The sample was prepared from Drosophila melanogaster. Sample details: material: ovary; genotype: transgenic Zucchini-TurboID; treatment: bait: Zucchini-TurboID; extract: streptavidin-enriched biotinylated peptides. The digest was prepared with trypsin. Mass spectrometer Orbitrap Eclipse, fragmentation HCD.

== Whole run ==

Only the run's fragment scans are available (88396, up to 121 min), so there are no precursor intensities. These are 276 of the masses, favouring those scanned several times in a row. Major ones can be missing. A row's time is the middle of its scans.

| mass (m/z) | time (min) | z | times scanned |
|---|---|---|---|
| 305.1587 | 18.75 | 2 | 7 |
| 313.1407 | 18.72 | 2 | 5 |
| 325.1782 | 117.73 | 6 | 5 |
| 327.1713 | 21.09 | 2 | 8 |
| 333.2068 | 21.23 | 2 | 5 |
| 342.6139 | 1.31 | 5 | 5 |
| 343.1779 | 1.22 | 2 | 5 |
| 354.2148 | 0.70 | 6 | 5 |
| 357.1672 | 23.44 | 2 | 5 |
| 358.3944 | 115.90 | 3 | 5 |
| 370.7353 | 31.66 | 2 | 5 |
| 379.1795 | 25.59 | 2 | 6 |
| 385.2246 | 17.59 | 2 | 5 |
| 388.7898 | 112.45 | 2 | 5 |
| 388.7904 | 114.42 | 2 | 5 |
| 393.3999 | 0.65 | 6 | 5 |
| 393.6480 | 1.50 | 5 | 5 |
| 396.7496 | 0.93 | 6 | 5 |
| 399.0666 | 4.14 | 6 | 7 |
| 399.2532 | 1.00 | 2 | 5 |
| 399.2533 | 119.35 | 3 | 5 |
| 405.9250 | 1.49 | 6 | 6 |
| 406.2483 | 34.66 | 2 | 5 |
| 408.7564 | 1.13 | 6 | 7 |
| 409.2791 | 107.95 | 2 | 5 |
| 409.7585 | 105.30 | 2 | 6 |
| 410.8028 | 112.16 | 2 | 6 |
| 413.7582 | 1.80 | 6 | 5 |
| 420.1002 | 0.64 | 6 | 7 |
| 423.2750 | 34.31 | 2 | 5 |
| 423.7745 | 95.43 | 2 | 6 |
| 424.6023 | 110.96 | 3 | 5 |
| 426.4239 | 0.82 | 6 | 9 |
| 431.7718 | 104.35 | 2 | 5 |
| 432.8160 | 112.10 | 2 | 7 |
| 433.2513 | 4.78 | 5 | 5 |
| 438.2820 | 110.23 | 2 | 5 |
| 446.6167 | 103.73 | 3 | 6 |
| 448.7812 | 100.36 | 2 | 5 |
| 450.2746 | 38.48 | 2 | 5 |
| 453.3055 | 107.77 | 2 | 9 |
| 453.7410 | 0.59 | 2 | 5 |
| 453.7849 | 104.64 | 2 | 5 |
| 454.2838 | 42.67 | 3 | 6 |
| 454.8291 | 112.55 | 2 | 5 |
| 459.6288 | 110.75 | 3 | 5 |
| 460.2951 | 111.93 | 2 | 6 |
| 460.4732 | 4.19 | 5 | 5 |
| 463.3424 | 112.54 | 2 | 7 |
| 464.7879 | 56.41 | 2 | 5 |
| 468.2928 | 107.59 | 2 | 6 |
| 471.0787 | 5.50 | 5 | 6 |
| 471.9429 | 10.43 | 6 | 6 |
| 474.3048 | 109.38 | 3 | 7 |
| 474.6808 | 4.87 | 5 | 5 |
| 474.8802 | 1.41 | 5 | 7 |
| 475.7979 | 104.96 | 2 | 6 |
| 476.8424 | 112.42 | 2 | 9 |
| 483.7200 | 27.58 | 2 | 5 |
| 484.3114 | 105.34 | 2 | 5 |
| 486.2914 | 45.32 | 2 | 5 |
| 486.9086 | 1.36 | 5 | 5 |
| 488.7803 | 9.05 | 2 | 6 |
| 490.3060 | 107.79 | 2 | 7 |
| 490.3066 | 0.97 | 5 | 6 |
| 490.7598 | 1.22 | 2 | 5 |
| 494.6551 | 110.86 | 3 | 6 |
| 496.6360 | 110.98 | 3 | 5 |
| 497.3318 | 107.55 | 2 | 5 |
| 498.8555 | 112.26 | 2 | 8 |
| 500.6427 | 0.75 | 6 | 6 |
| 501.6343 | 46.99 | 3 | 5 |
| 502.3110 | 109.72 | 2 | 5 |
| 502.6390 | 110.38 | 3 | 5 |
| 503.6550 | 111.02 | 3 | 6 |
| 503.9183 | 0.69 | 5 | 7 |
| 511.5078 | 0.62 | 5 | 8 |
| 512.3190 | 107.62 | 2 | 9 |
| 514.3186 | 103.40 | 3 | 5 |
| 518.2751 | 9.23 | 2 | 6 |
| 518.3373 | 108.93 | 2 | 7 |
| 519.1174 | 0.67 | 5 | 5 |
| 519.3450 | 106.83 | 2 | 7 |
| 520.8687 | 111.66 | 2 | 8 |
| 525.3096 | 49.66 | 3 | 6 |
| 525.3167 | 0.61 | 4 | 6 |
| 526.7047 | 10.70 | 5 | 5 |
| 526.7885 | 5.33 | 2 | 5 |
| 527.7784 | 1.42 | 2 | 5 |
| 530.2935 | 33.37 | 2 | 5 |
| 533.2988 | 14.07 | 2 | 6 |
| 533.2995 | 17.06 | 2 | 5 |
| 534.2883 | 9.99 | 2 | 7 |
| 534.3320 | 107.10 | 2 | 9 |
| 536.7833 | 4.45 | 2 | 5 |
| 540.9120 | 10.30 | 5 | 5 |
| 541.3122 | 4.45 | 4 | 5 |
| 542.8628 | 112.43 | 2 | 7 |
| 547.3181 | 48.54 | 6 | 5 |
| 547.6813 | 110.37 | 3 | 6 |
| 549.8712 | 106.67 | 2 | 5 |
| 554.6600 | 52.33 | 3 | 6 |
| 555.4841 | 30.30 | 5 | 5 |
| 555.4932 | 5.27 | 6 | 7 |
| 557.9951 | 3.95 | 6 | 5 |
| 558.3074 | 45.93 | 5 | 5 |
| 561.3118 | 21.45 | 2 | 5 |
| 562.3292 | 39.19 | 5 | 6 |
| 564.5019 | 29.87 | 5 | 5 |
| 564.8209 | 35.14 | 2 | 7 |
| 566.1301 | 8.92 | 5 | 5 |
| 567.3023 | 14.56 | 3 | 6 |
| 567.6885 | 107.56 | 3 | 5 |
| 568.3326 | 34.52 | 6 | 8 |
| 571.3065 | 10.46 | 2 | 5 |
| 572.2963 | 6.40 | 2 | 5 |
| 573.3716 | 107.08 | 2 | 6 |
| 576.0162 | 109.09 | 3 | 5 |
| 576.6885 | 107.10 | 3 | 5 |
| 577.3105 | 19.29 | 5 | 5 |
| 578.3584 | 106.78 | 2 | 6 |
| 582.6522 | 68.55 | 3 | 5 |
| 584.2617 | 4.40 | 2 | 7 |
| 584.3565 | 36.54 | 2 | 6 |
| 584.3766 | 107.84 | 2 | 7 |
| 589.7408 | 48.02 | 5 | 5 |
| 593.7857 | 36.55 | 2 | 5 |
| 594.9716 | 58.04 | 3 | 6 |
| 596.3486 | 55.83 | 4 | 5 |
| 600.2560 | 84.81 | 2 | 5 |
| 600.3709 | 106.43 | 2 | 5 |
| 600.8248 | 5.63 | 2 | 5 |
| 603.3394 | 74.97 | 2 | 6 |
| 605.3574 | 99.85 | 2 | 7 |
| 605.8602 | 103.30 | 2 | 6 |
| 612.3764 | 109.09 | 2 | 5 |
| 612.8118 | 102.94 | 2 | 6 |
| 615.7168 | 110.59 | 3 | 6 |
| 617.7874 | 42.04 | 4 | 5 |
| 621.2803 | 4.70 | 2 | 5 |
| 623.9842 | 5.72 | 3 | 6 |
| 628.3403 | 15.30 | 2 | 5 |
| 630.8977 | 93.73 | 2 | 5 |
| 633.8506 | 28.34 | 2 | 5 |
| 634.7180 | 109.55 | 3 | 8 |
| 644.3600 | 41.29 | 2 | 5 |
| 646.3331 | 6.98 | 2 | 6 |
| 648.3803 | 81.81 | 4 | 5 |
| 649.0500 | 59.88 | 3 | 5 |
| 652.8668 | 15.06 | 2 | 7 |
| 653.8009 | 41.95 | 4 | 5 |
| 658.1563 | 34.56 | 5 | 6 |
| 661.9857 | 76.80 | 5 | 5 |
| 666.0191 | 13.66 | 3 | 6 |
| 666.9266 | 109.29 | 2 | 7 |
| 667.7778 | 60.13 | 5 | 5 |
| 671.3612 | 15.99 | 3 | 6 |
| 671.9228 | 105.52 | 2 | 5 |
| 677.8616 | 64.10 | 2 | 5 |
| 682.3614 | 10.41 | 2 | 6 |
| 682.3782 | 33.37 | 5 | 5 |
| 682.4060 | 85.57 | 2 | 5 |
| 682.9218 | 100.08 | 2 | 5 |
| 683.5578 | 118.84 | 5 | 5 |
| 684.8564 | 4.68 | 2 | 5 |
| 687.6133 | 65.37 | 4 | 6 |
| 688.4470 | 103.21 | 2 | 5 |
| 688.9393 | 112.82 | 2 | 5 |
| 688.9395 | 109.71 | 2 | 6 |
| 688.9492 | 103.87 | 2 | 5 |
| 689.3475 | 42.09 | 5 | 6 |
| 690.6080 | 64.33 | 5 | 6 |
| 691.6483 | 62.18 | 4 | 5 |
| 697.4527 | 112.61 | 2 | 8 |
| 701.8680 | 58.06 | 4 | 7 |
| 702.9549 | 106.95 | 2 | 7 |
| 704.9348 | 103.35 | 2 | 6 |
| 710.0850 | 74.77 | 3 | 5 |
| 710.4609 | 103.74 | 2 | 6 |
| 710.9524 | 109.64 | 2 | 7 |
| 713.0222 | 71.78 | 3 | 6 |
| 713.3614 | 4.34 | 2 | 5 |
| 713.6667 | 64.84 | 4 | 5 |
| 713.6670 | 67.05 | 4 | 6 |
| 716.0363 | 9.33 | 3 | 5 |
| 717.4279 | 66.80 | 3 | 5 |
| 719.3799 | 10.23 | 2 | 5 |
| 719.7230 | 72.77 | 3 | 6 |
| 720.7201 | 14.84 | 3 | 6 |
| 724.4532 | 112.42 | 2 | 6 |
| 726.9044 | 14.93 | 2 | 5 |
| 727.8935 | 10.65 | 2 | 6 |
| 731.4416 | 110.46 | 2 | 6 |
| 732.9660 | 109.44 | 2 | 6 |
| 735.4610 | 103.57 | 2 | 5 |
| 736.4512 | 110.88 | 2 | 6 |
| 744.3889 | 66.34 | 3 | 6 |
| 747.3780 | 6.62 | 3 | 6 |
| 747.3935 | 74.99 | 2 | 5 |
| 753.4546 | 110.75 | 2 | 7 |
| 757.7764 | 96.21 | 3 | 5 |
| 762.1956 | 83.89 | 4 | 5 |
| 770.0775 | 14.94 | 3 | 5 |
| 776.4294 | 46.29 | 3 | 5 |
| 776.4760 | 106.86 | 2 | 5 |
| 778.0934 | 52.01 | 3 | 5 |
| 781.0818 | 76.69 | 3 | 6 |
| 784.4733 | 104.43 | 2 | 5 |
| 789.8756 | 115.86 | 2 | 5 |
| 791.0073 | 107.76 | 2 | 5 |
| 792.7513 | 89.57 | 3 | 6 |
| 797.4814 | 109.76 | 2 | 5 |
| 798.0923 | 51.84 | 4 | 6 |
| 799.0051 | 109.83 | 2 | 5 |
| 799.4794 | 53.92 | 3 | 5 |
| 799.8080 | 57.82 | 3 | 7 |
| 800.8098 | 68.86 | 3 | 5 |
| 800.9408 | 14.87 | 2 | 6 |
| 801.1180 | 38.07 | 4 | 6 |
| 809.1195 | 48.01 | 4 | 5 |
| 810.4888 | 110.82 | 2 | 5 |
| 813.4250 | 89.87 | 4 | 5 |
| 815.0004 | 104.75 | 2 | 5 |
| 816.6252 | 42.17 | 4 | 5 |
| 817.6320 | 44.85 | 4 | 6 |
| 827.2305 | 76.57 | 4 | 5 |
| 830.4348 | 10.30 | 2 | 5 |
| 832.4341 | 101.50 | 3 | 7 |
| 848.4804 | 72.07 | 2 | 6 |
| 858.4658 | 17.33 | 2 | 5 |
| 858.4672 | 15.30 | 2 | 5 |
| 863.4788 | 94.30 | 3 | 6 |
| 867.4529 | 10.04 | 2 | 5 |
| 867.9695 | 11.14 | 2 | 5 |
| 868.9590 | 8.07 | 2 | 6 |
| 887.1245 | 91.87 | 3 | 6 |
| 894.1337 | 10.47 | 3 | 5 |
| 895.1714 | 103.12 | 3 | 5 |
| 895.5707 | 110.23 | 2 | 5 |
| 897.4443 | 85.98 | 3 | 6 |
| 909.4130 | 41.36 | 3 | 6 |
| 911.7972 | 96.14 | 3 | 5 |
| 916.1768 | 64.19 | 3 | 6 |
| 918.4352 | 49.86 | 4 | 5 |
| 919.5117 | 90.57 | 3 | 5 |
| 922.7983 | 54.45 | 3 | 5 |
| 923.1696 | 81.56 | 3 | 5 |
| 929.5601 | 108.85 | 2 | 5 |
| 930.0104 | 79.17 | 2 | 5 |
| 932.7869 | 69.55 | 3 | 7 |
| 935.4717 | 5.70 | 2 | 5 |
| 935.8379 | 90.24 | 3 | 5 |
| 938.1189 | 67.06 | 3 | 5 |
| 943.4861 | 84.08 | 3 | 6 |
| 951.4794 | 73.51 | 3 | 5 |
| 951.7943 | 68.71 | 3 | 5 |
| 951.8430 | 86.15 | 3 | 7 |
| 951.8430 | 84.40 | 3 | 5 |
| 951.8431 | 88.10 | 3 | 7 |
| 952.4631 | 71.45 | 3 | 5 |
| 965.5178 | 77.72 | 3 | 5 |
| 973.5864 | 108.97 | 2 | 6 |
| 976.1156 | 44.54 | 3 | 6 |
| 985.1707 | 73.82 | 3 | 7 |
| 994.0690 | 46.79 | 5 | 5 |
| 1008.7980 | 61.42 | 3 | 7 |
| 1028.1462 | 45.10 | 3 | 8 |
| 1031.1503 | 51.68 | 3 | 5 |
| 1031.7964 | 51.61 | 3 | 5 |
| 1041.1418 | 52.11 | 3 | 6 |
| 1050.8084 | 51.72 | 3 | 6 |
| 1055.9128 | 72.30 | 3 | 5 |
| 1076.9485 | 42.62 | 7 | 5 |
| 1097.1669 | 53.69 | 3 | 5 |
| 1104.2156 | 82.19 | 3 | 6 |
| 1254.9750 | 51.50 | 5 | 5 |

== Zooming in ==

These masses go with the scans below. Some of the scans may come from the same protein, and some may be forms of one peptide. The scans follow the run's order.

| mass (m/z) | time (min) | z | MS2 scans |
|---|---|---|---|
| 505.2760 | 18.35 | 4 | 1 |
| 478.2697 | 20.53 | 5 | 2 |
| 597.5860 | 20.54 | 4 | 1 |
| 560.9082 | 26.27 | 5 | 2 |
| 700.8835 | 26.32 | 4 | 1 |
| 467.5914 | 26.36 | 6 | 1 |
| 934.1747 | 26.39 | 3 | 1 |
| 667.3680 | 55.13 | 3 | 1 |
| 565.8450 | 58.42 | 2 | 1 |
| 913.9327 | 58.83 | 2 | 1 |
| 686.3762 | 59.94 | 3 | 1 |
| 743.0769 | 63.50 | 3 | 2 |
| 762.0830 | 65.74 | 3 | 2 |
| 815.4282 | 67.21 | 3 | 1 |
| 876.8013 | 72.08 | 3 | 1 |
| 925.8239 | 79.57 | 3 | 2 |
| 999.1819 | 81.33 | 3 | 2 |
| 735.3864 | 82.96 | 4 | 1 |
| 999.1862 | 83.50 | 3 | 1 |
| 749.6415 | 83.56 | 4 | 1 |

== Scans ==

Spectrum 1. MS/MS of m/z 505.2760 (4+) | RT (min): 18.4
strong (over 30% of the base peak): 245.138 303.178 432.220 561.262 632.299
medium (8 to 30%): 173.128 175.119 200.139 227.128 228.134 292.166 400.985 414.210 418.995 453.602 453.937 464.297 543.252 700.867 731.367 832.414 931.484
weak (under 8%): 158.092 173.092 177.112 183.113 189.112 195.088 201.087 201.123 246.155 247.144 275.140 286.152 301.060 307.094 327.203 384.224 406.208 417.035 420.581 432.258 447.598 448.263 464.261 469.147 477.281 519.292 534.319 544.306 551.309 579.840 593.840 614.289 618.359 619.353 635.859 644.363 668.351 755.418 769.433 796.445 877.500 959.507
Peak labels: 175.119 -> y1+; 246.155 -> y2+; 303.178 -> y3+; 432.220 -> y4+; 561.262 -> y5+; 632.299 -> y6+; 731.367 -> y7+; 832.414 -> y8+; 931.484 -> y9+; 700.867 -> y13++; 292.166 -> b2+; 406.208 -> b3+; 519.292 -> b4+; 618.359 -> b5+; 755.418 -> b6+; 959.507 -> b8+; 544.306 -> b9++; 593.840 -> b10++; 644.363 -> b11++; 158.092 -> y1-NH3+; 286.152 -> y3-NH3+; 414.210 -> y4-H2O+; 543.252 -> y5-H2O+; 614.289 -> y6-H2O+; 275.140 -> b2-NH3+; 173.092 -> int. AE-CO; 173.128 -> int. VT-CO; 183.113 -> int. VT-H2O; 195.088 -> int. HG; 200.139 -> int. NL-CO; 201.087 -> int. AE; 201.123 -> int. VT; 228.134 -> int. NL; 327.203 -> int. NLV; 432.258 -> int. GFKV; 464.261 -> int. NLVH
Call: YKNLVHGFKVTVAEEGAR
Probability correct: 99%
Protein: Phosphate carrier protein, mitochondrial (Mpcp2, Q0E8E8)

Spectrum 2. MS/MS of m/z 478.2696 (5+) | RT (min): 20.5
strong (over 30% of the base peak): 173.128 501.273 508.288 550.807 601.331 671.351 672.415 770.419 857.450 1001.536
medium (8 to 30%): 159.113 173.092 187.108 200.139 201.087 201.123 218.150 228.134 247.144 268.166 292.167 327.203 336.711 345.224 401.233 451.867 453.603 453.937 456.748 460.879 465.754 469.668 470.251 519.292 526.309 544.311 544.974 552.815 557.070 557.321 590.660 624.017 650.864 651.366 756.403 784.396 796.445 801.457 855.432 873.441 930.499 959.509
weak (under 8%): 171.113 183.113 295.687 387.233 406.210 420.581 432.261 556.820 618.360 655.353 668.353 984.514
Against scan 1, the neutral mass is about 369.24 Da heavier. Recurring here: that scan's b2+, b3+, b4+, b5+, b8+ and b9++. Shifted by that mass: that scan's y3+ to 672.415 (y7+ here), y4+ to 801.457 (y8+ here), y5+ to 930.499 (y9+ here), y6+ to 1001.536 (y10+ here).
Peak labels: 218.150 -> y2+; 672.415 -> y7+; 336.711 -> y7++; 801.457 -> y8+; 401.233 -> y8++; 930.499 -> y9+; 465.754 -> y9++; 1001.536 -> y10+; 501.273 -> y10++; 550.807 -> y11++; 601.331 -> y12++; 650.864 -> y13++; 544.974 -> y16+++; 590.660 -> y17+++; 292.167 -> b2+; 406.210 -> b3+; 519.292 -> b4+; 618.360 -> b5+; 959.509 -> b8+; 544.311 -> b9++; 200.139 -> y2-H2O+; 201.123 -> y2-NH3+; 456.748 -> y9-H2O++; 984.514 -> y10-NH3+; 796.445 -> p+++; 171.113 -> int. VA; 173.092 -> int. AE-CO; 201.087 -> int. AE; 228.134 -> int. NL; 327.203 -> int. NLV; 432.261 -> int. GFKV; 470.251 -> int. HGFK; 651.366 -> y13++ 13C
Call: YKNLVHGFKVTVAEEGARGLAK
Probability correct: 99%
Protein: Phosphate carrier protein, mitochondrial (Mpcp2, Q0E8E8)

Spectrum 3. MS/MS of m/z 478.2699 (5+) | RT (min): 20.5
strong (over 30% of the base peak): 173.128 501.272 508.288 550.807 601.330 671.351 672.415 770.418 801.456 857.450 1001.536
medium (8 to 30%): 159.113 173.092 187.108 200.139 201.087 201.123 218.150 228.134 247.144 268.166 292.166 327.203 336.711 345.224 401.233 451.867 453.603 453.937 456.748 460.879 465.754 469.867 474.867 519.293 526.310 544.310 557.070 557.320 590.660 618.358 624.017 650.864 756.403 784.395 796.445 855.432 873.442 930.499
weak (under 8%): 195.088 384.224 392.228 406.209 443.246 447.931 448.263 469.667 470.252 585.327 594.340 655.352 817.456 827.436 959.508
The same precursor as scan 2 and at about the same time. Recurring here: that scan's y9+, y9++, y10+, y10++, y11++, y12++, y13++ and y17+++.
Peak labels: 218.150 -> y2+; 672.415 -> y7+; 336.711 -> y7++; 801.456 -> y8+; 401.233 -> y8++; 930.499 -> y9+; 465.754 -> y9++; 1001.536 -> y10+; 501.272 -> y10++; 550.807 -> y11++; 601.330 -> y12++; 650.864 -> y13++; 590.660 -> y17+++; 292.166 -> b2+; 406.209 -> b3+; 519.293 -> b4+; 618.358 -> b5+; 959.508 -> b8+; 544.310 -> b9++; 200.139 -> y2-H2O+; 201.123 -> y2-NH3+; 392.228 -> y8-H2O++; 456.748 -> y9-H2O++; 585.327 -> b10-NH3++; 474.867 -> p-NH3^5; 796.445 -> p+++; 173.092 -> int. AE-CO; 195.088 -> int. HG; 201.087 -> int. AE; 228.134 -> int. NL; 327.203 -> int. NLV; 470.252 -> int. HGFK
Call: YKNLVHGFKVTVAEEGARGLAK
Probability correct: 99%
Protein: Phosphate carrier protein, mitochondrial (Mpcp2, Q0E8E8)

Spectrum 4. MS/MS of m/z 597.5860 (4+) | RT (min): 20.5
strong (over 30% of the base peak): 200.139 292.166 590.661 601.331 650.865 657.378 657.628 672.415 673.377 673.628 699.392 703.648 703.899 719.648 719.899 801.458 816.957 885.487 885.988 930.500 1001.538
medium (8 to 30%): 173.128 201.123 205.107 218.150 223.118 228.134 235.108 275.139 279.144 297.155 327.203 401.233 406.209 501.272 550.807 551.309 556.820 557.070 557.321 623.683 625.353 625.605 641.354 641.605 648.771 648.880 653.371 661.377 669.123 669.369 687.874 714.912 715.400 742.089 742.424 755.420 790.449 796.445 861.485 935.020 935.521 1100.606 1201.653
The same neutral mass as scan 3, at another charge and at about the same time. Recurring here: that scan's y8++, y9+, y10+, y10++, y11++, y12++, y13++ and y17+++.
Peak labels: 218.150 -> y2+; 672.415 -> y7+; 801.458 -> y8+; 401.233 -> y8++; 930.500 -> y9+; 1001.538 -> y10+; 501.272 -> y10++; 1100.606 -> y11+; 550.807 -> y11++; 1201.653 -> y12+; 601.331 -> y12++; 650.865 -> y13++; 714.912 -> y14++; 816.957 -> y16++; 885.487 -> y17++; 590.661 -> y17+++; 935.020 -> y18++; 623.683 -> y18+++; 661.377 -> y19+++; 699.392 -> y20+++; 742.089 -> y21+++; 556.820 -> y21++++; 292.166 -> b2+; 406.209 -> b3+; 755.420 -> b6+; 200.139 -> y2-H2O+; 201.123 -> y2-NH3+; 275.139 -> b2-NH3+; 796.445 -> p+++; 228.134 -> int. NL; 327.203 -> int. NLV; 557.070 -> y21++++ 13C; 557.321 -> y21++++ 13C2; 742.424 -> y21+++ 13C; 885.988 -> y17++ 13C; 935.521 -> y18++ 13C
Call: YKNLVHGFKVTVAEEGARGLAK
Probability correct: 99%
Protein: Phosphate carrier protein, mitochondrial (Mpcp2, Q0E8E8)

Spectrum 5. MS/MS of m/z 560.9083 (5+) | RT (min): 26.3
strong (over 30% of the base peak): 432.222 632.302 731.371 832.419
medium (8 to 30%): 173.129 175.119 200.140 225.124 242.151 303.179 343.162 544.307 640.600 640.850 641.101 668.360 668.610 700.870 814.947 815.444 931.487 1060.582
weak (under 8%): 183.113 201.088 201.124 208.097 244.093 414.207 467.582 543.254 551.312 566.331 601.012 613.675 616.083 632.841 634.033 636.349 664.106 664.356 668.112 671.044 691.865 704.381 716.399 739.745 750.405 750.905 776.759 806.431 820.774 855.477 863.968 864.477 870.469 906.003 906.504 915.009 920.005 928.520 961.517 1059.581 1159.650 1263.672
Against scan 1, the neutral mass is about 782.43 Da heavier. Recurring here: scan 1's y1+, y3+, y4+, y6+, y7+, y8+, y9+ and y13++.
Peak labels: 175.119 -> y1+; 303.179 -> y3+; 432.222 -> y4+; 632.302 -> y6+; 731.371 -> y7+; 832.419 -> y8+; 931.487 -> y9+; 1059.581 -> y10+; 1263.672 -> y12+; 700.870 -> y13++; 467.582 -> y13+++; 750.405 -> y14++; 863.968 -> y16++; 739.745 -> y20+++; 820.774 -> y22+++; 242.151 -> b2+; 414.207 -> y4-H2O+; 543.254 -> y5-H2O+; 691.865 -> y13-H2O++; 225.124 -> b2-NH3+; 173.129 -> int. VT-CO; 183.113 -> int. VT-H2O; 200.140 -> int. AK; 201.088 -> int. AE; 201.124 -> int. VT; 244.093 -> int. DQ; 343.162 -> int. QVD; 750.905 -> y14++ 13C; 864.477 -> y16++ 13C
Call: LQVDQAKYKNLVHGFKVTVAEEGAR
Probability correct: 99%
Protein: Phosphate carrier protein, mitochondrial (Mpcp2, Q0E8E8)

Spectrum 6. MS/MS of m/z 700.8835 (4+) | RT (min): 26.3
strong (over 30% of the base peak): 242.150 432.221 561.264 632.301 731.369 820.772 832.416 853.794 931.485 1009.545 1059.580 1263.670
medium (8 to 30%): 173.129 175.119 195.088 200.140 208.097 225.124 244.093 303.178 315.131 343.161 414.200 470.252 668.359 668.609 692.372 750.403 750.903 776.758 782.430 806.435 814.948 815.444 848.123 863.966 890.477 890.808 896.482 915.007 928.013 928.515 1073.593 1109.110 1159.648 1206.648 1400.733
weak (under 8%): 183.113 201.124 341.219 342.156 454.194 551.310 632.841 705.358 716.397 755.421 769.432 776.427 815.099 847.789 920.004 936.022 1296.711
Same neutral mass as scan 5, in a different charge state and at about the same time. The peaks in common include scan 5's y7+, y8+, y9+, y10+, y12+, y14++, y16++ and y22+++.
Peak labels: 175.119 -> y1+; 303.178 -> y3+; 432.221 -> y4+; 561.264 -> y5+; 632.301 -> y6+; 731.369 -> y7+; 832.416 -> y8+; 931.485 -> y9+; 1059.580 -> y10+; 1206.648 -> y11+; 1263.670 -> y12+; 1400.733 -> y13+; 750.403 -> y14++; 863.966 -> y16++; 928.013 -> y17++; 1009.545 -> y18++; 1073.593 -> y19++; 1109.110 -> y20++; 782.430 -> y21+++; 820.772 -> y22+++; 853.794 -> y23+++; 896.482 -> y24+++; 242.150 -> b2+; 341.219 -> b3+; 769.432 -> b13++; 225.124 -> b2-NH3+; 173.129 -> int. VT-CO; 183.113 -> int. VT-H2O; 195.088 -> int. HG; 200.140 -> int. AK; 201.124 -> int. VT; 244.093 -> int. DQ; 315.131 -> int. DQA; 342.156 -> int. HGF; 343.161 -> int. QVD; 414.200 -> int. VDQA; 470.252 -> int. HGFK; 750.903 -> y14++ 13C; 928.515 -> y17++ 13C
Call: LQVDQAKYKNLVHGFKVTVAEEGAR
Probability correct: 99%
Protein: Phosphate carrier protein, mitochondrial (Mpcp2, Q0E8E8)

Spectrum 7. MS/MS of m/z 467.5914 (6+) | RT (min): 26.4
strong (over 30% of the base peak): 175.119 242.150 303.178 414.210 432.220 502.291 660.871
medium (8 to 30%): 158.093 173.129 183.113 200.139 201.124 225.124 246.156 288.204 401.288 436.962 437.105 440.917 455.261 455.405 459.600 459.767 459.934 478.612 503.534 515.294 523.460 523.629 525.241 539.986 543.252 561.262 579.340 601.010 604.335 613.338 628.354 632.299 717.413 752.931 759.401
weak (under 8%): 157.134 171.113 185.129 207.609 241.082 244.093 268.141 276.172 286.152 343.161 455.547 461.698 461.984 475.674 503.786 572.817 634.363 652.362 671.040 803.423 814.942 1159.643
Same neutral mass as scan 6, in a different charge state and at about the same time. Recurring here: that scan's b2+, y1+, y3+, y4+, y5+ and y6+.
Peak labels: 175.119 -> y1+; 246.156 -> y2+; 303.178 -> y3+; 432.220 -> y4+; 561.262 -> y5+; 632.299 -> y6+; 242.150 -> b2+; 158.093 -> y1-NH3+; 286.152 -> y3-NH3+; 414.210 -> y4-H2O+; 207.609 -> y4-H2O++; 543.252 -> y5-H2O+; 225.124 -> b2-NH3+; 171.113 -> int. VA; 173.129 -> int. VT-CO; 183.113 -> int. VT-H2O; 200.139 -> int. AK; 201.124 -> int. VT; 244.093 -> int. DQ; 276.172 -> int. FK; 343.161 -> int. QVD
Call: LQVDQAKYKNLVHGFKVTVAEEGAR
Probability correct: 90%
Protein: Phosphate carrier protein, mitochondrial (Mpcp2, Q0E8E8)

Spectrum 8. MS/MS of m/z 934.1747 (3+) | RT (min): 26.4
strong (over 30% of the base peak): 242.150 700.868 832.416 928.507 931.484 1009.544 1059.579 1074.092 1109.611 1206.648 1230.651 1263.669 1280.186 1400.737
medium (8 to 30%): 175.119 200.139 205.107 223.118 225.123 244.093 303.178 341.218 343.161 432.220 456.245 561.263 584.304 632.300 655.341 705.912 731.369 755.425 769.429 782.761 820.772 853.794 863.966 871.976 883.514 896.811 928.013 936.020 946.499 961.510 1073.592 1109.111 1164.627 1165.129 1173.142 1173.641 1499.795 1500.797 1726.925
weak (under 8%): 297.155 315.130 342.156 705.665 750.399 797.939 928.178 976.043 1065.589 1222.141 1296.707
The same neutral mass as scan 7, at another charge and at about the same time. The peaks in common include scan 7's b2+, y1+, y3+, y4+, y5+ and y6+.
Peak labels: 175.119 -> y1+; 303.178 -> y3+; 432.220 -> y4+; 561.263 -> y5+; 632.300 -> y6+; 731.369 -> y7+; 832.416 -> y8+; 931.484 -> y9+; 1059.579 -> y10+; 1206.648 -> y11+; 1263.669 -> y12+; 1400.737 -> y13+; 700.868 -> y13++; 1499.795 -> y14+; 750.399 -> y14++; 1726.925 -> y16+; 863.966 -> y16++; 928.013 -> y17++; 1009.544 -> y18++; 1073.592 -> y19++; 1109.111 -> y20++; 1173.142 -> y21++; 1230.651 -> y22++; 820.772 -> y22+++; 1280.186 -> y23++; 853.794 -> y23+++; 242.150 -> b2+; 341.218 -> b3+; 456.245 -> b4+; 584.304 -> b5+; 655.341 -> b6+; 946.499 -> b8+; 769.429 -> b13++; 797.939 -> b14++; 1164.627 -> y21-NH3++; 1222.141 -> y22-NH3++; 225.123 -> b2-NH3+; 976.043 -> b17-H2O++; 928.178 -> p-H2O+++; 928.507 -> p-NH3+++; 200.139 -> int. AK; 244.093 -> int. DQ; 315.130 -> int. DQA; 342.156 -> int. HGF; 343.161 -> int. QVD; 1074.092 -> y19++ 13C; 1109.611 -> y20++ 13C; 1165.129 -> y21-NH3++ 13C; 1173.641 -> y21++ 13C; 1500.797 -> y14+ 13C
Call: LQVDQAKYKNLVHGFKVTVAEEGAR
Probability correct: 99%
Protein: Phosphate carrier protein, mitochondrial (Mpcp2, Q0E8E8)

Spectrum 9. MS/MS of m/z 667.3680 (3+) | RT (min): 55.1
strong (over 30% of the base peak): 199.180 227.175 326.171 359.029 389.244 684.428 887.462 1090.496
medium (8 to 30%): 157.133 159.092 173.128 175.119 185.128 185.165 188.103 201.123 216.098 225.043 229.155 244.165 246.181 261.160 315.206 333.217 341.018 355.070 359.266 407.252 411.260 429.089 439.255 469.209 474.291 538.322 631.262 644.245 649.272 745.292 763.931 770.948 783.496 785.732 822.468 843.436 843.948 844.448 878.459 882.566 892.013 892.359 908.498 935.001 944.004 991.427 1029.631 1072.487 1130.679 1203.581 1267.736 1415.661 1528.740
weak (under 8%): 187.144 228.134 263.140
Peak labels: 246.181 -> y2+; 359.266 -> y3+; 474.291 -> y4+; 684.428 -> y6+; 783.496 -> y7+; 882.566 -> y8+; 1029.631 -> y9+; 1130.679 -> y10+; 1267.736 -> y11+; 763.931 -> y14++; 843.948 -> y15++; 887.462 -> y16++; 944.004 -> y17++; 227.175 -> b2+; 229.155 -> y2-NH3+; 878.459 -> y16-H2O++; 935.001 -> y17-H2O++; 199.180 -> a2+; 173.128 -> int. LS-CO; 201.123 -> int. LS; 326.171 -> int. PLD; 439.255 -> int. PLDL; 538.322 -> int. PLDLV; 844.448 -> y15++ 13C
Call: ILSC[Carbamidomethyl]GTTHTFVVPLDLVK
Probability correct: 99%
Protein: Phosphate carrier protein, mitochondrial (Mpcp2, Q0E8E8)

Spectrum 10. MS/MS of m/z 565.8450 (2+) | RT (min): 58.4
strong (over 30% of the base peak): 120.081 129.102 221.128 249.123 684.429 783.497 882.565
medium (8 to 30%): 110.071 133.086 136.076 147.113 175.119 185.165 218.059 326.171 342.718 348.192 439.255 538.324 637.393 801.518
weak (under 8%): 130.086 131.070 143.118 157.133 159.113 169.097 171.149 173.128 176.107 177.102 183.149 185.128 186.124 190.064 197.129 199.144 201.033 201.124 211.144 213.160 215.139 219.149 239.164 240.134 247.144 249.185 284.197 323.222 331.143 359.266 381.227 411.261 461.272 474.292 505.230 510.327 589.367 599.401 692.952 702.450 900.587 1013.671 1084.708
Compared with scan 9, the neutral mass is about 869.41 Da lighter. Recurring here: scan 9's y3+, y4+, y6+, y7+ and y8+.
Peak labels: 147.113 -> y1+; 359.266 -> y3+; 474.292 -> y4+; 684.429 -> y6+; 342.718 -> y6++; 783.497 -> y7+; 882.565 -> y8+; 249.123 -> b2+; 348.192 -> b3+; 129.102 -> y1-H2O+; 130.086 -> y1-NH3+; 221.128 -> a2+; 171.149 -> int. VV-CO; 183.149 -> int. PL-CO; 185.165 -> int. LV-CO; 197.129 -> int. VP; 199.144 -> int. VV; 211.144 -> int. PL; 213.160 -> int. LV; 219.149 -> int. FV-CO; 247.144 -> int. FV; 326.171 -> int. PLD; 439.255 -> int. PLDL; 538.324 -> int. PLDLV; 120.081 -> immonium F
Call: TFVVPLDLVK
Probability correct: 99%
Protein: Phosphate carrier protein, mitochondrial (Mpcp2, Q0E8E8)

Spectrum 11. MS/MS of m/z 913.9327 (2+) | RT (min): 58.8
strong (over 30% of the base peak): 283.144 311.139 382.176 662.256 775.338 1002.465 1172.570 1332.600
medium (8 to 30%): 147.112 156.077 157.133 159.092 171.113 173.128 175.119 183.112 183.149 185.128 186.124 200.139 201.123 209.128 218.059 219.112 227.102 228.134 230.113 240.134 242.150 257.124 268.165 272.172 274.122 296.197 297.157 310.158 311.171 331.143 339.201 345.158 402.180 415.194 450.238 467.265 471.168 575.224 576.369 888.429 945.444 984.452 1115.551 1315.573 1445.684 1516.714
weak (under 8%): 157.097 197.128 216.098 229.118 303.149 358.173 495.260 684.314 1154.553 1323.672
Peak labels: 156.077 -> y1+; 257.124 -> y2+; 358.173 -> y3+; 415.194 -> y4+; 575.224 -> y5+; 662.256 -> y6+; 775.338 -> y7+; 888.429 -> y8+; 945.444 -> y9+; 1002.465 -> y10+; 1115.551 -> y11+; 1172.570 -> y12+; 1332.600 -> y13+; 1445.684 -> y14+; 1516.714 -> y15+; 311.139 -> b2+; 382.176 -> b3+; 495.260 -> b4+; 984.452 -> y10-H2O+; 1154.553 -> y12-H2O+; 283.144 -> a2+; 467.265 -> a4+; 157.133 -> int. AL-CO; 171.113 -> int. GI; 173.128 -> int. LS-CO; 183.112 -> int. LS-H2O; 185.128 -> int. AL; 201.123 -> int. LS; 218.059 -> int. C[Carbamidomethyl]G; 219.112 -> int. FA; 228.134 -> int. GIG; 274.122 -> int. LC[Carbamidomethyl]; 331.143 -> int. LC[Carbamidomethyl]G; 345.158 -> int. ALC[Carbamidomethyl]; 402.180 -> int. ALC[Carbamidomethyl]G
Call: YFALC[Carbamidomethyl]GIGGILSC[Carbamidomethyl]GTTH
Probability correct: 99%
Protein: Phosphate carrier protein, mitochondrial (Mpcp2, Q0E8E8)

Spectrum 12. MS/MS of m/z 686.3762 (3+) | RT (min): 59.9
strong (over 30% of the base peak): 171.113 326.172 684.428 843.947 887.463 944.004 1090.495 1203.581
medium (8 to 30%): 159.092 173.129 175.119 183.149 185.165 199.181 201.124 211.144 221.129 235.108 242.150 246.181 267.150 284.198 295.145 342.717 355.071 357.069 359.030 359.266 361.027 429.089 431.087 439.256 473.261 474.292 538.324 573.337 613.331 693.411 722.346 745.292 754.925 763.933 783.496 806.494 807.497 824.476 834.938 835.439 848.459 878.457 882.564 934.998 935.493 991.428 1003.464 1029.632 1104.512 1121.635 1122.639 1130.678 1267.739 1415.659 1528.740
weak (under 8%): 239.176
Against scan 9, the neutral mass is about 57.02 Da heavier. Recurring here: that scan's y8+, y9+, y10+, y11+, y14++, y15++, y16++ and y17++. Shifted by that mass: scan 9's b2+ to 284.198 (b3+ here).
Peak labels: 246.181 -> y2+; 359.266 -> y3+; 474.292 -> y4+; 684.428 -> y6+; 342.717 -> y6++; 783.496 -> y7+; 882.564 -> y8+; 1029.632 -> y9+; 1130.678 -> y10+; 1267.739 -> y11+; 763.933 -> y14++; 843.947 -> y15++; 887.463 -> y16++; 944.004 -> y17++; 171.113 -> b2+; 284.198 -> b3+; 754.925 -> y14-H2O++; 834.938 -> y15-H2O++; 835.439 -> y15-NH3++; 878.457 -> y16-H2O++; 934.998 -> y17-H2O++; 935.493 -> y17-NH3++; 173.129 -> int. LS-CO; 183.149 -> int. PL-CO; 201.124 -> int. LS; 211.144 -> int. PL; 326.172 -> int. PLD; 439.256 -> int. PLDL; 538.324 -> int. PLDLV
Call: GILSC[Carbamidomethyl]GTTHTFVVPLDLVK
Probability correct: 99%
Protein: Phosphate carrier protein, mitochondrial (Mpcp2, Q0E8E8)

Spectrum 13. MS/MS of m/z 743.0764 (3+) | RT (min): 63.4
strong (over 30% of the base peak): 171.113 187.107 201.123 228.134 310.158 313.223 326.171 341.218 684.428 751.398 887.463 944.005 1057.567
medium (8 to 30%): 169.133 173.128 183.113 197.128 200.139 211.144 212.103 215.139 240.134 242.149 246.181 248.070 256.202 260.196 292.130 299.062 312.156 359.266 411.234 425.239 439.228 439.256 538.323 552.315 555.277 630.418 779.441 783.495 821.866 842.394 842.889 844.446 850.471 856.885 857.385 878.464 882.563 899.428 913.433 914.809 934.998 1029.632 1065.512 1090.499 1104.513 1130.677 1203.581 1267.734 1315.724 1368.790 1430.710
Compared with scan 12, the neutral mass is about 170.10 Da heavier. The peaks in common include that scan's y6+, y7+, y8+, y9+, y10+, y11+, y16++ and y17++. Shifted by that mass: that scan's b2+ to 341.218 (b4+ here).
Peak labels: 246.181 -> y2+; 359.266 -> y3+; 684.428 -> y6+; 783.495 -> y7+; 882.563 -> y8+; 1029.632 -> y9+; 1130.677 -> y10+; 1267.734 -> y11+; 1368.790 -> y12+; 887.463 -> y16++; 944.005 -> y17++; 1057.567 -> y20++; 171.113 -> b2+; 228.134 -> b3+; 341.218 -> b4+; 878.464 -> y16-H2O++; 200.139 -> a3+; 313.223 -> a4+; 326.171 -> int. PLD; 425.239 -> int. VPLD; 439.256 -> int. PLDL; 538.323 -> int. PLDLV
Call: IGGILSC[Carbamidomethyl]GTTHTFVVPLDLVK
Probability correct: 99%
Protein: Phosphate carrier protein, mitochondrial (Mpcp2, Q0E8E8)

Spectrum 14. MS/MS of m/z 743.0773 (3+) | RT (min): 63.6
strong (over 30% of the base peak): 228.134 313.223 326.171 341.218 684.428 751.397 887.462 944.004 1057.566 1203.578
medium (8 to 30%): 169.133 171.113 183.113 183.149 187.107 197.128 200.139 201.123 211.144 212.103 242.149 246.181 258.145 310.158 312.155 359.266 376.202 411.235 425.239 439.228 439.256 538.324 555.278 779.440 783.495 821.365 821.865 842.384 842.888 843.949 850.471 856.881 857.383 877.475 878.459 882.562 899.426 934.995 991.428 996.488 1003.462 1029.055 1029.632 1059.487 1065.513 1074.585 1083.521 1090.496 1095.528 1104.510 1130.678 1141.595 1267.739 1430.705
The same precursor as scan 13 and at about the same time. The peaks in common include that scan's y7+, y8+, y9+, y10+, y11+, y16++, y17++ and y20++.
Peak labels: 246.181 -> y2+; 359.266 -> y3+; 684.428 -> y6+; 783.495 -> y7+; 882.562 -> y8+; 1029.632 -> y9+; 1130.678 -> y10+; 1267.739 -> y11+; 843.949 -> y15++; 887.462 -> y16++; 944.004 -> y17++; 1029.055 -> y19++; 1057.566 -> y20++; 171.113 -> b2+; 228.134 -> b3+; 341.218 -> b4+; 877.475 -> b17++; 878.459 -> y16-H2O++; 200.139 -> a3+; 313.223 -> a4+; 169.133 -> int. VP-CO; 183.113 -> int. LS-H2O; 183.149 -> int. PL-CO; 197.128 -> int. VP; 201.123 -> int. LS; 211.144 -> int. PL; 326.171 -> int. PLD; 425.239 -> int. VPLD; 439.256 -> int. PLDL; 538.324 -> int. PLDLV
Call: IGGILSC[Carbamidomethyl]GTTHTFVVPLDLVK
Probability correct: 99%
Protein: Phosphate carrier protein, mitochondrial (Mpcp2, Q0E8E8)

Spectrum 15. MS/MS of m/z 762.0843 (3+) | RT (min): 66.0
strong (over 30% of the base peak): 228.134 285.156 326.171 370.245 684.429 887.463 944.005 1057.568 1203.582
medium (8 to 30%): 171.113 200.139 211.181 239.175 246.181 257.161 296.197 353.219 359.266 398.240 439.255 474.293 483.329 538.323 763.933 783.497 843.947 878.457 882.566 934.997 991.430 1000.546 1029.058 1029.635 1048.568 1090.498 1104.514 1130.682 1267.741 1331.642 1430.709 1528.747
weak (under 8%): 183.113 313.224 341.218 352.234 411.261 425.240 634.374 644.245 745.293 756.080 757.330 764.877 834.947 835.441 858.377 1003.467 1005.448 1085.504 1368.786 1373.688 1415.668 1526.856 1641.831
Against scan 14, the neutral mass is about 57.02 Da heavier. Shared peaks include scan 14's y9+, y10+, y11+, y15++, y16++, y17++, y19++ and y20++. Moved by the same mass: that scan's b2+ to 228.134 (b3+ here), b3+ to 285.156 (b4+ here), b4+ to 398.240 (b5+ here).
Peak labels: 246.181 -> y2+; 359.266 -> y3+; 474.293 -> y4+; 684.429 -> y6+; 783.497 -> y7+; 882.566 -> y8+; 1029.635 -> y9+; 1130.682 -> y10+; 1267.741 -> y11+; 634.374 -> y11++; 1368.786 -> y12+; 1526.856 -> y14+; 763.933 -> y14++; 843.947 -> y15++; 887.463 -> y16++; 944.005 -> y17++; 1000.546 -> y18++; 1029.058 -> y19++; 1057.568 -> y20++; 171.113 -> b2+; 228.134 -> b3+; 285.156 -> b4+; 398.240 -> b5+; 834.947 -> y15-H2O++; 835.441 -> y15-NH3++; 878.457 -> y16-H2O++; 934.997 -> y17-H2O++; 1048.568 -> y20-H2O++; 200.139 -> a3+; 257.161 -> a4+; 370.245 -> a5+; 756.080 -> p-H2O+++; 296.197 -> int. VVP; 326.171 -> int. PLD; 341.218 -> int. IGGI; 425.240 -> int. VPLD; 439.255 -> int. PLDL; 538.323 -> int. PLDLV
Call: GIGGILSC[Carbamidomethyl]GTTHTFVVPLDLVK
Probability correct: 99%
Protein: Phosphate carrier protein, mitochondrial (Mpcp2, Q0E8E8)

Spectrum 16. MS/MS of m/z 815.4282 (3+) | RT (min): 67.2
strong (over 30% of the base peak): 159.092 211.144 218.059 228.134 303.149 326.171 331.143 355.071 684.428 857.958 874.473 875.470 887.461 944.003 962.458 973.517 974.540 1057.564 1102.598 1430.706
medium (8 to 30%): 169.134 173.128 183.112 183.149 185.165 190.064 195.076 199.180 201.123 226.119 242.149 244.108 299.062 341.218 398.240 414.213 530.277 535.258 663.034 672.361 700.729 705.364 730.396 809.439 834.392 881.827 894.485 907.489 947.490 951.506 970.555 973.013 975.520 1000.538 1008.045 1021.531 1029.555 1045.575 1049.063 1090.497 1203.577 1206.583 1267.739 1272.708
Relative to scan 15, the neutral mass is about 160.03 Da heavier. Recurring here: that scan's y6+, y11+, y16++, y17++, y18++ and y20++. Shifted by that mass: scan 15's b2+ to 331.143 (b3+ here).
Peak labels: 684.428 -> y6+; 1267.739 -> y11+; 887.461 -> y16++; 944.003 -> y17++; 1000.538 -> y18++; 1057.564 -> y20++; 218.059 -> b2+; 331.143 -> b3+; 1049.063 -> y20-NH3++; 190.064 -> a2+; 303.149 -> a3+; 228.134 -> int. GIG; 326.171 -> int. PLD; 341.218 -> int. IGGI
Call: C[Carbamidomethyl]GIGGILSC[Carbamidomethyl]GTTHTFVVPLDLVK
Probability correct: 90%
Protein: Phosphate carrier protein, mitochondrial (Mpcp2, Q0E8E8)

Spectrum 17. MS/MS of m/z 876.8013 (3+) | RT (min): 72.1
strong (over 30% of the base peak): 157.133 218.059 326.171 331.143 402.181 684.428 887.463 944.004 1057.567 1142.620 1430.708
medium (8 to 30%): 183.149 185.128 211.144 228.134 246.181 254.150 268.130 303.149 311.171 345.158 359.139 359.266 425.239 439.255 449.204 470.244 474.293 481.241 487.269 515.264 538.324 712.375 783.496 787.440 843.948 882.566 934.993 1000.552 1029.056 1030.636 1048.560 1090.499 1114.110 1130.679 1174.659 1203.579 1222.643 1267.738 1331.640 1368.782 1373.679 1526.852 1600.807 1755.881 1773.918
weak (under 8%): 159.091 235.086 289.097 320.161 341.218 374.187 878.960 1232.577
Relative to scan 16, the neutral mass is about 184.12 Da heavier. Shared peaks include scan 16's y6+, y11+, y16++, y17++, y18++ and y20++. Shifted by that mass: that scan's b2+ to 402.181 (b4+ here), b3+ to 515.264 (b5+ here).
Peak labels: 246.181 -> y2+; 359.266 -> y3+; 474.293 -> y4+; 684.428 -> y6+; 783.496 -> y7+; 882.566 -> y8+; 1130.679 -> y10+; 1267.738 -> y11+; 1368.782 -> y12+; 1526.852 -> y14+; 843.948 -> y15++; 1773.918 -> y16+; 887.463 -> y16++; 944.004 -> y17++; 1000.552 -> y18++; 1029.056 -> y19++; 1057.567 -> y20++; 1114.110 -> y21++; 1142.620 -> y22++; 1222.643 -> y23++; 185.128 -> b2+; 345.158 -> b3+; 402.181 -> b4+; 515.264 -> b5+; 934.993 -> y17-H2O++; 1048.560 -> y20-H2O++; 157.133 -> a2+; 374.187 -> a4+; 487.269 -> a5+; 183.149 -> int. PL-CO; 211.144 -> int. PL; 218.059 -> int. C[Carbamidomethyl]G; 228.134 -> int. GIG; 326.171 -> int. PLD; 331.143 -> int. LC[Carbamidomethyl]G; 341.218 -> int. IGGI; 425.239 -> int. VPLD; 439.255 -> int. PLDL; 538.324 -> int. PLDLV
Call: ALC[Carbamidomethyl]GIGGILSC[Carbamidomethyl]GTTHTFVVPLDLVK
Probability correct: 99%
Protein: Phosphate carrier protein, mitochondrial (Mpcp2, Q0E8E8)

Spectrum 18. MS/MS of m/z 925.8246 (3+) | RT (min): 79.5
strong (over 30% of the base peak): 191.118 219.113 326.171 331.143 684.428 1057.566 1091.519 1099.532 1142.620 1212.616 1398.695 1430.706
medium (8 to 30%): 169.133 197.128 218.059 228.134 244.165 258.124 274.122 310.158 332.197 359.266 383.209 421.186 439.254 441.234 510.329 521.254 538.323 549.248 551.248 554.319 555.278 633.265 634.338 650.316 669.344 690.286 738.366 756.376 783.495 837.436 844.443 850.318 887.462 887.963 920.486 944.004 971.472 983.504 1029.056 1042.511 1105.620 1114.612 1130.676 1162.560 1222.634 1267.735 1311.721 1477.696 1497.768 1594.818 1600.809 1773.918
Against scan 17, this peptide measures about 147.07 Da heavier. Recurring here: scan 17's y11+, y16+, y16++, y17++, y19++, y20++, y22++ and y23++. Moved by the same mass: that scan's b2+ to 332.197 (b3+ here), b4+ to 549.248 (b5+ here).
Peak labels: 359.266 -> y3+; 684.428 -> y6+; 783.495 -> y7+; 1130.676 -> y10+; 1267.735 -> y11+; 1773.918 -> y16+; 887.462 -> y16++; 944.004 -> y17++; 1029.056 -> y19++; 1057.566 -> y20++; 1142.620 -> y22++; 1222.634 -> y23++; 219.113 -> b2+; 332.197 -> b3+; 549.248 -> b5+; 191.118 -> a2+; 521.254 -> a5+; 228.134 -> int. GIG; 326.171 -> int. PLD; 331.143 -> int. LC[Carbamidomethyl]G; 439.254 -> int. PLDL; 538.323 -> int. PLDLV; 887.963 -> y16++ 13C
Call: FALC[Carbamidomethyl]GIGGILSC[Carbamidomethyl]GTTHTFVVPLDLVK
Probability correct: 99%
Protein: Phosphate carrier protein, mitochondrial (Mpcp2, Q0E8E8)

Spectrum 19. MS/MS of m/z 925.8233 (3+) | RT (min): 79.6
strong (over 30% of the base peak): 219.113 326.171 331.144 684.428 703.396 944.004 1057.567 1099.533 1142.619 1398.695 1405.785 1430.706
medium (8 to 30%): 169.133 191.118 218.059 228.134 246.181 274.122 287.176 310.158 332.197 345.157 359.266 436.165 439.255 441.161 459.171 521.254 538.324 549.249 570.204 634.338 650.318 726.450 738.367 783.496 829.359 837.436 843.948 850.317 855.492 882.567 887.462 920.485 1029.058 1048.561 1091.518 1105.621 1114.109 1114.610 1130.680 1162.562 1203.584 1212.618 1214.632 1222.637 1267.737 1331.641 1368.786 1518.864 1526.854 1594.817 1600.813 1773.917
The same precursor as scan 18 and at about the same time. The peaks in common include that scan's y11+, y16+, y16++, y17++, y19++, y20++, y22++ and y23++.
Peak labels: 246.181 -> y2+; 359.266 -> y3+; 684.428 -> y6+; 783.496 -> y7+; 882.567 -> y8+; 1130.680 -> y10+; 1267.737 -> y11+; 1368.786 -> y12+; 1526.854 -> y14+; 843.948 -> y15++; 1773.917 -> y16+; 887.462 -> y16++; 944.004 -> y17++; 1029.058 -> y19++; 1057.567 -> y20++; 1114.109 -> y21++; 1142.619 -> y22++; 1222.637 -> y23++; 219.113 -> b2+; 332.197 -> b3+; 549.249 -> b5+; 1048.561 -> y20-H2O++; 191.118 -> a2+; 521.254 -> a5+; 218.059 -> int. C[Carbamidomethyl]G; 228.134 -> int. GIG; 274.122 -> int. LC[Carbamidomethyl]; 326.171 -> int. PLD; 331.144 -> int. LC[Carbamidomethyl]G; 345.157 -> int. ALC[Carbamidomethyl]; 439.255 -> int. PLDL; 538.324 -> int. PLDLV; 1114.610 -> y21++ 13C
Call: FALC[Carbamidomethyl]GIGGILSC[Carbamidomethyl]GTTHTFVVPLDLVK
Probability correct: 99%
Protein: Phosphate carrier protein, mitochondrial (Mpcp2, Q0E8E8)

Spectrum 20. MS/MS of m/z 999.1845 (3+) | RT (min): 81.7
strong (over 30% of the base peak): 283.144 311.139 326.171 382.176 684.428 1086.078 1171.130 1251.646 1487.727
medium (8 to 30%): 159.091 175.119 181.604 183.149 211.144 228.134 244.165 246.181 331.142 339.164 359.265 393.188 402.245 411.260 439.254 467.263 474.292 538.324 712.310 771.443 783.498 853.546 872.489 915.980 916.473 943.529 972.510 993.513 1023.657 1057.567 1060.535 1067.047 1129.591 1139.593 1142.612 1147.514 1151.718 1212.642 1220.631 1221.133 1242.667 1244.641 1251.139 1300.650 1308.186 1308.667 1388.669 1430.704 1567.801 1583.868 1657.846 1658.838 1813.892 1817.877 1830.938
Compared with scan 18, this peptide measures about 220.08 Da heavier. The peaks in common include that scan's y3+, y6+ and y7+.
Peak labels: 246.181 -> y2+; 359.265 -> y3+; 474.292 -> y4+; 684.428 -> y6+; 783.498 -> y7+; 1583.868 -> y14+; 1830.938 -> y16+; 915.980 -> y16++; 972.510 -> y17++; 1057.567 -> y19++; 1086.078 -> y20++; 1142.612 -> y21++; 1171.130 -> y22++; 1251.139 -> y23++; 311.139 -> b2+; 382.176 -> b3+; 712.310 -> b6+; 1813.892 -> y16-NH3+; 283.144 -> a2+; 993.513 -> p-NH3+++; 183.149 -> int. PL-CO; 211.144 -> int. PL; 228.134 -> int. GIG; 326.171 -> int. PLD; 331.142 -> int. LC[Carbamidomethyl]G; 439.254 -> int. PLDL; 538.324 -> int. PLDLV; 1251.646 -> y23++ 13C
Call: YFALC[Carbamidomethyl]GIGGILSC[Carbamidomethyl]GTTH[Carbamidomethyl]TFVVPLDLVK
Probability correct: 65%
Protein: Phosphate carrier protein, mitochondrial (Mpcp2, Q0E8E8), if the peptide is right

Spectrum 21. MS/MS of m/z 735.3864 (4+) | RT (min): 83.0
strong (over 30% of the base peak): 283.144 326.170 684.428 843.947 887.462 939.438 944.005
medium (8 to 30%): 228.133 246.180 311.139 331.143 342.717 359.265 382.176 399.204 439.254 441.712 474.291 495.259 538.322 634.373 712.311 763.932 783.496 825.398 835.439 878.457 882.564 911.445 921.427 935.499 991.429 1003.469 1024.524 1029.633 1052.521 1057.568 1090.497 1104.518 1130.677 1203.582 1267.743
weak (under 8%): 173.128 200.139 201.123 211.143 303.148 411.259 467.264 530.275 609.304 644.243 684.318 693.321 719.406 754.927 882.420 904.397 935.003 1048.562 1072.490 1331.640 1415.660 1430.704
Against scan 18, this peptide measures about 163.06 Da heavier. Shared peaks include that scan's y3+, y6+, y7+, y10+, y11+, y16++, y17++ and y20++. Moved by the same mass: that scan's b2+ to 382.176 (b3+ here), b3+ to 495.259 (b4+ here), b5+ to 712.311 (b6+ here).
Peak labels: 246.180 -> y2+; 359.265 -> y3+; 474.291 -> y4+; 684.428 -> y6+; 342.717 -> y6++; 783.496 -> y7+; 882.564 -> y8+; 1029.633 -> y9+; 1130.677 -> y10+; 1267.743 -> y11+; 634.373 -> y11++; 763.932 -> y14++; 843.947 -> y15++; 887.462 -> y16++; 944.005 -> y17++; 1057.568 -> y20++; 311.139 -> b2+; 382.176 -> b3+; 495.259 -> b4+; 712.311 -> b6+; 825.398 -> b7+; 882.420 -> b8+; 939.438 -> b9+; 1052.521 -> b10+; 754.927 -> y14-H2O++; 835.439 -> y15-NH3++; 878.457 -> y16-H2O++; 935.003 -> y17-H2O++; 935.499 -> y17-NH3++; 1048.562 -> y20-H2O++; 921.427 -> b9-H2O+; 283.144 -> a2+; 467.264 -> a4+; 684.318 -> a6+; 911.445 -> a9+; 1024.524 -> a10+; 173.128 -> int. LS-CO; 201.123 -> int. LS; 211.143 -> int. PL; 228.133 -> int. GIG; 326.170 -> int. PLD; 331.143 -> int. LC[Carbamidomethyl]G; 439.254 -> int. PLDL; 538.322 -> int. PLDLV
Call: YFALC[Carbamidomethyl]GIGGILSC[Carbamidomethyl]GTTHTFVVPLDLVK
Probability correct: 99%
Protein: Phosphate carrier protein, mitochondrial (Mpcp2, Q0E8E8)

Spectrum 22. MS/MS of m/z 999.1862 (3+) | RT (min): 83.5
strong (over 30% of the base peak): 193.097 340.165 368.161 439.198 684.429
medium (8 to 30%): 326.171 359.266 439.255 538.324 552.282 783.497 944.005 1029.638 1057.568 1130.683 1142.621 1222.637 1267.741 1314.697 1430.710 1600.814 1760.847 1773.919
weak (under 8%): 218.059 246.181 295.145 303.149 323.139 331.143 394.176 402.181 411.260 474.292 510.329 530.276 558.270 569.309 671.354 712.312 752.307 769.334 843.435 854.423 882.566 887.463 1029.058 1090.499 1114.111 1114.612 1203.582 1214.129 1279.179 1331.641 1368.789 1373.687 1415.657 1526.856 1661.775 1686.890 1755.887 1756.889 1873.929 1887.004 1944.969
Compared with scan 21, the neutral mass is about 57.02 Da heavier. Recurring here: that scan's y7+, y8+, y9+, y10+, y11+, y16++, y17++ and y20++. Shifted by that mass: that scan's b2+ to 368.161, b3+ to 439.198, b4+ to 552.282, b6+ to 769.334.
Peak labels: 246.181 -> y2+; 359.266 -> y3+; 474.292 -> y4+; 684.429 -> y6+; 783.497 -> y7+; 882.566 -> y8+; 1029.638 -> y9+; 1130.683 -> y10+; 1267.741 -> y11+; 1368.789 -> y12+; 1526.856 -> y14+; 1686.890 -> y15+; 1773.919 -> y16+; 887.463 -> y16++; 1887.004 -> y17+; 944.005 -> y17++; 1029.058 -> y19++; 1057.568 -> y20++; 1114.111 -> y21++; 1142.621 -> y22++; 1279.179 -> y24++; 1314.697 -> y25++; 368.161 -> b2+; 439.198 -> b3+; 552.282 -> b4+; 712.312 -> b5+; 769.334 -> b6+; 1222.637 -> b11+; 1756.889 -> y16-NH3+; 1214.129 -> y23-NH3++; 193.097 -> a1+; 340.165 -> a2+; 218.059 -> int. C[Carbamidomethyl]G; 326.171 -> int. PLD; 331.143 -> int. LC[Carbamidomethyl]G; 402.181 -> int. ALC[Carbamidomethyl]G; 439.255 -> int. PLDL; 538.324 -> int. PLDLV; 1114.612 -> y21++ 13C
Call: [Carbamidomethyl]-YFALC[Carbamidomethyl]GIGGILSC[Carbamidomethyl]GTTHTFVVPLDLVK
Probability correct: 70%
Protein: Phosphate carrier protein, mitochondrial (Mpcp2, Q0E8E8), if the peptide is right

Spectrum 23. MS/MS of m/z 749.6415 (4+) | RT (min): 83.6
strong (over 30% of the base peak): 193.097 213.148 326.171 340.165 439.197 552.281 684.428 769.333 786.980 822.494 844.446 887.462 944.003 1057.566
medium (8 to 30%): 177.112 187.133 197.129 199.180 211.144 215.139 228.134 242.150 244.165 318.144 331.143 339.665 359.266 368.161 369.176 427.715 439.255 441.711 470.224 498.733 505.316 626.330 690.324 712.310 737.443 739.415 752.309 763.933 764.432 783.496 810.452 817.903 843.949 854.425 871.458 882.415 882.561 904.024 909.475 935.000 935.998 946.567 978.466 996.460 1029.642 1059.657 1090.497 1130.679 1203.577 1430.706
Relative to scan 21, the neutral mass is about 57.02 Da heavier. The peaks in common include that scan's y7+, y8+, y10+, y14++, y15++, y16++, y17++ and y20++. Shifted by that mass: scan 21's b2+ to 368.161, b3+ to 439.197, b4+ to 552.281, b6+ to 769.333, b7+ to 882.415.
Peak labels: 359.266 -> y3+; 684.428 -> y6+; 783.496 -> y7+; 882.561 -> y8+; 1130.679 -> y10+; 763.933 -> y14++; 843.949 -> y15++; 887.462 -> y16++; 944.003 -> y17++; 1057.566 -> y20++; 368.161 -> b2+; 439.197 -> b3+; 552.281 -> b4+; 712.310 -> b5+; 769.333 -> b6+; 882.415 -> b7+; 996.460 -> b9+; 935.000 -> y17-H2O++; 193.097 -> a1+; 340.165 -> a2+; 854.425 -> a7+; 197.129 -> int. VP; 211.144 -> int. PL; 228.134 -> int. GIG; 326.171 -> int. PLD; 331.143 -> int. LC[Carbamidomethyl]G; 439.255 -> int. PLDL; 764.432 -> y14++ 13C; 844.446 -> y15++ 13C
Call: [Carbamidomethyl]-YFALC[Carbamidomethyl]GIGGILSC[Carbamidomethyl]GTTHTFVVPLDLVK
Probability correct: 75%
Protein: Phosphate carrier protein, mitochondrial (Mpcp2, Q0E8E8), if the peptide is right

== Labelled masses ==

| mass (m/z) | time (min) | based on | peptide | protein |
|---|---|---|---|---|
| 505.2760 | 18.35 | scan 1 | YKNLVHGFKVTVAEEGAR | Mpcp2 |
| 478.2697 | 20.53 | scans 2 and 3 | YKNLVHGFKVTVAEEGARGLAK | Mpcp2 |
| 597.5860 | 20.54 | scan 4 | YKNLVHGFKVTVAEEGARGLAK | Mpcp2 |
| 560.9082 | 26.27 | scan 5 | LQVDQAKYKNLVHGFKVTVAEEGAR | Mpcp2 |
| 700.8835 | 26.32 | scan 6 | LQVDQAKYKNLVHGFKVTVAEEGAR | Mpcp2 |
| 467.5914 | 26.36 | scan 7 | LQVDQAKYKNLVHGFKVTVAEEGAR | Mpcp2 |
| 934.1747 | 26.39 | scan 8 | LQVDQAKYKNLVHGFKVTVAEEGAR | Mpcp2 |
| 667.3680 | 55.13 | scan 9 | ILSC[Carbamidomethyl]GTTHTFVVPLDLVK | Mpcp2 |
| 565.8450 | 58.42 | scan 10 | TFVVPLDLVK | Mpcp2 |
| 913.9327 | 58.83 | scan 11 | YFALC[Carbamidomethyl]GIGGILSC[Carbamidomethyl]GTTH | Mpcp2 |
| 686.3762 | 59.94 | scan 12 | GILSC[Carbamidomethyl]GTTHTFVVPLDLVK | Mpcp2 |
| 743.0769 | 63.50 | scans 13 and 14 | IGGILSC[Carbamidomethyl]GTTHTFVVPLDLVK | Mpcp2 |
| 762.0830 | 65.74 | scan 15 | GIGGILSC[Carbamidomethyl]GTTHTFVVPLDLVK | Mpcp2 |
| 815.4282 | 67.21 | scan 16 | C[Carbamidomethyl]GIGGILSC[Carbamidomethyl]GTTHTFVVPLDLVK | Mpcp2 |
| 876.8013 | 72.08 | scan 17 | ALC[Carbamidomethyl]GIGGILSC[Carbamidomethyl]GTTHTFVVPLDLVK | Mpcp2 |
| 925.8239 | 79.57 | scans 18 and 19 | FALC[Carbamidomethyl]GIGGILSC[Carbamidomethyl]GTTHTFVVPLDLVK | Mpcp2 |
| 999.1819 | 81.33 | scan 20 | YFALC[Carbamidomethyl]GIGGILSC[Carbamidomethyl]GTTH[Carbamidomethyl]TFVVPLDLVK (uncertain) | Mpcp2, if the peptide is right |
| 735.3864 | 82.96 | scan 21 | YFALC[Carbamidomethyl]GIGGILSC[Carbamidomethyl]GTTHTFVVPLDLVK | Mpcp2 |
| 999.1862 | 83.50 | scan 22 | [Carbamidomethyl]-YFALC[Carbamidomethyl]GIGGILSC[Carbamidomethyl]GTTHTFVVPLDLVK (uncertain) | Mpcp2, if the peptide is right |
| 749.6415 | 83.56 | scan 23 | [Carbamidomethyl]-YFALC[Carbamidomethyl]GIGGILSC[Carbamidomethyl]GTTHTFVVPLDLVK (uncertain) | Mpcp2, if the peptide is right |

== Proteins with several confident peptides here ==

- Scans 1, 2, 3, 4, 5, 6, 7, 8, 9, 10, 11, 12, 13, 14, 15, 16, 17, 18, 19 and 21: 13 peptides of Phosphate carrier protein, mitochondrial (Mpcp2, Q0E8E8). These scans cover residues 61-87 and 90-118 of its 356 residues. Scans 20, 22 and 23 may belong here too.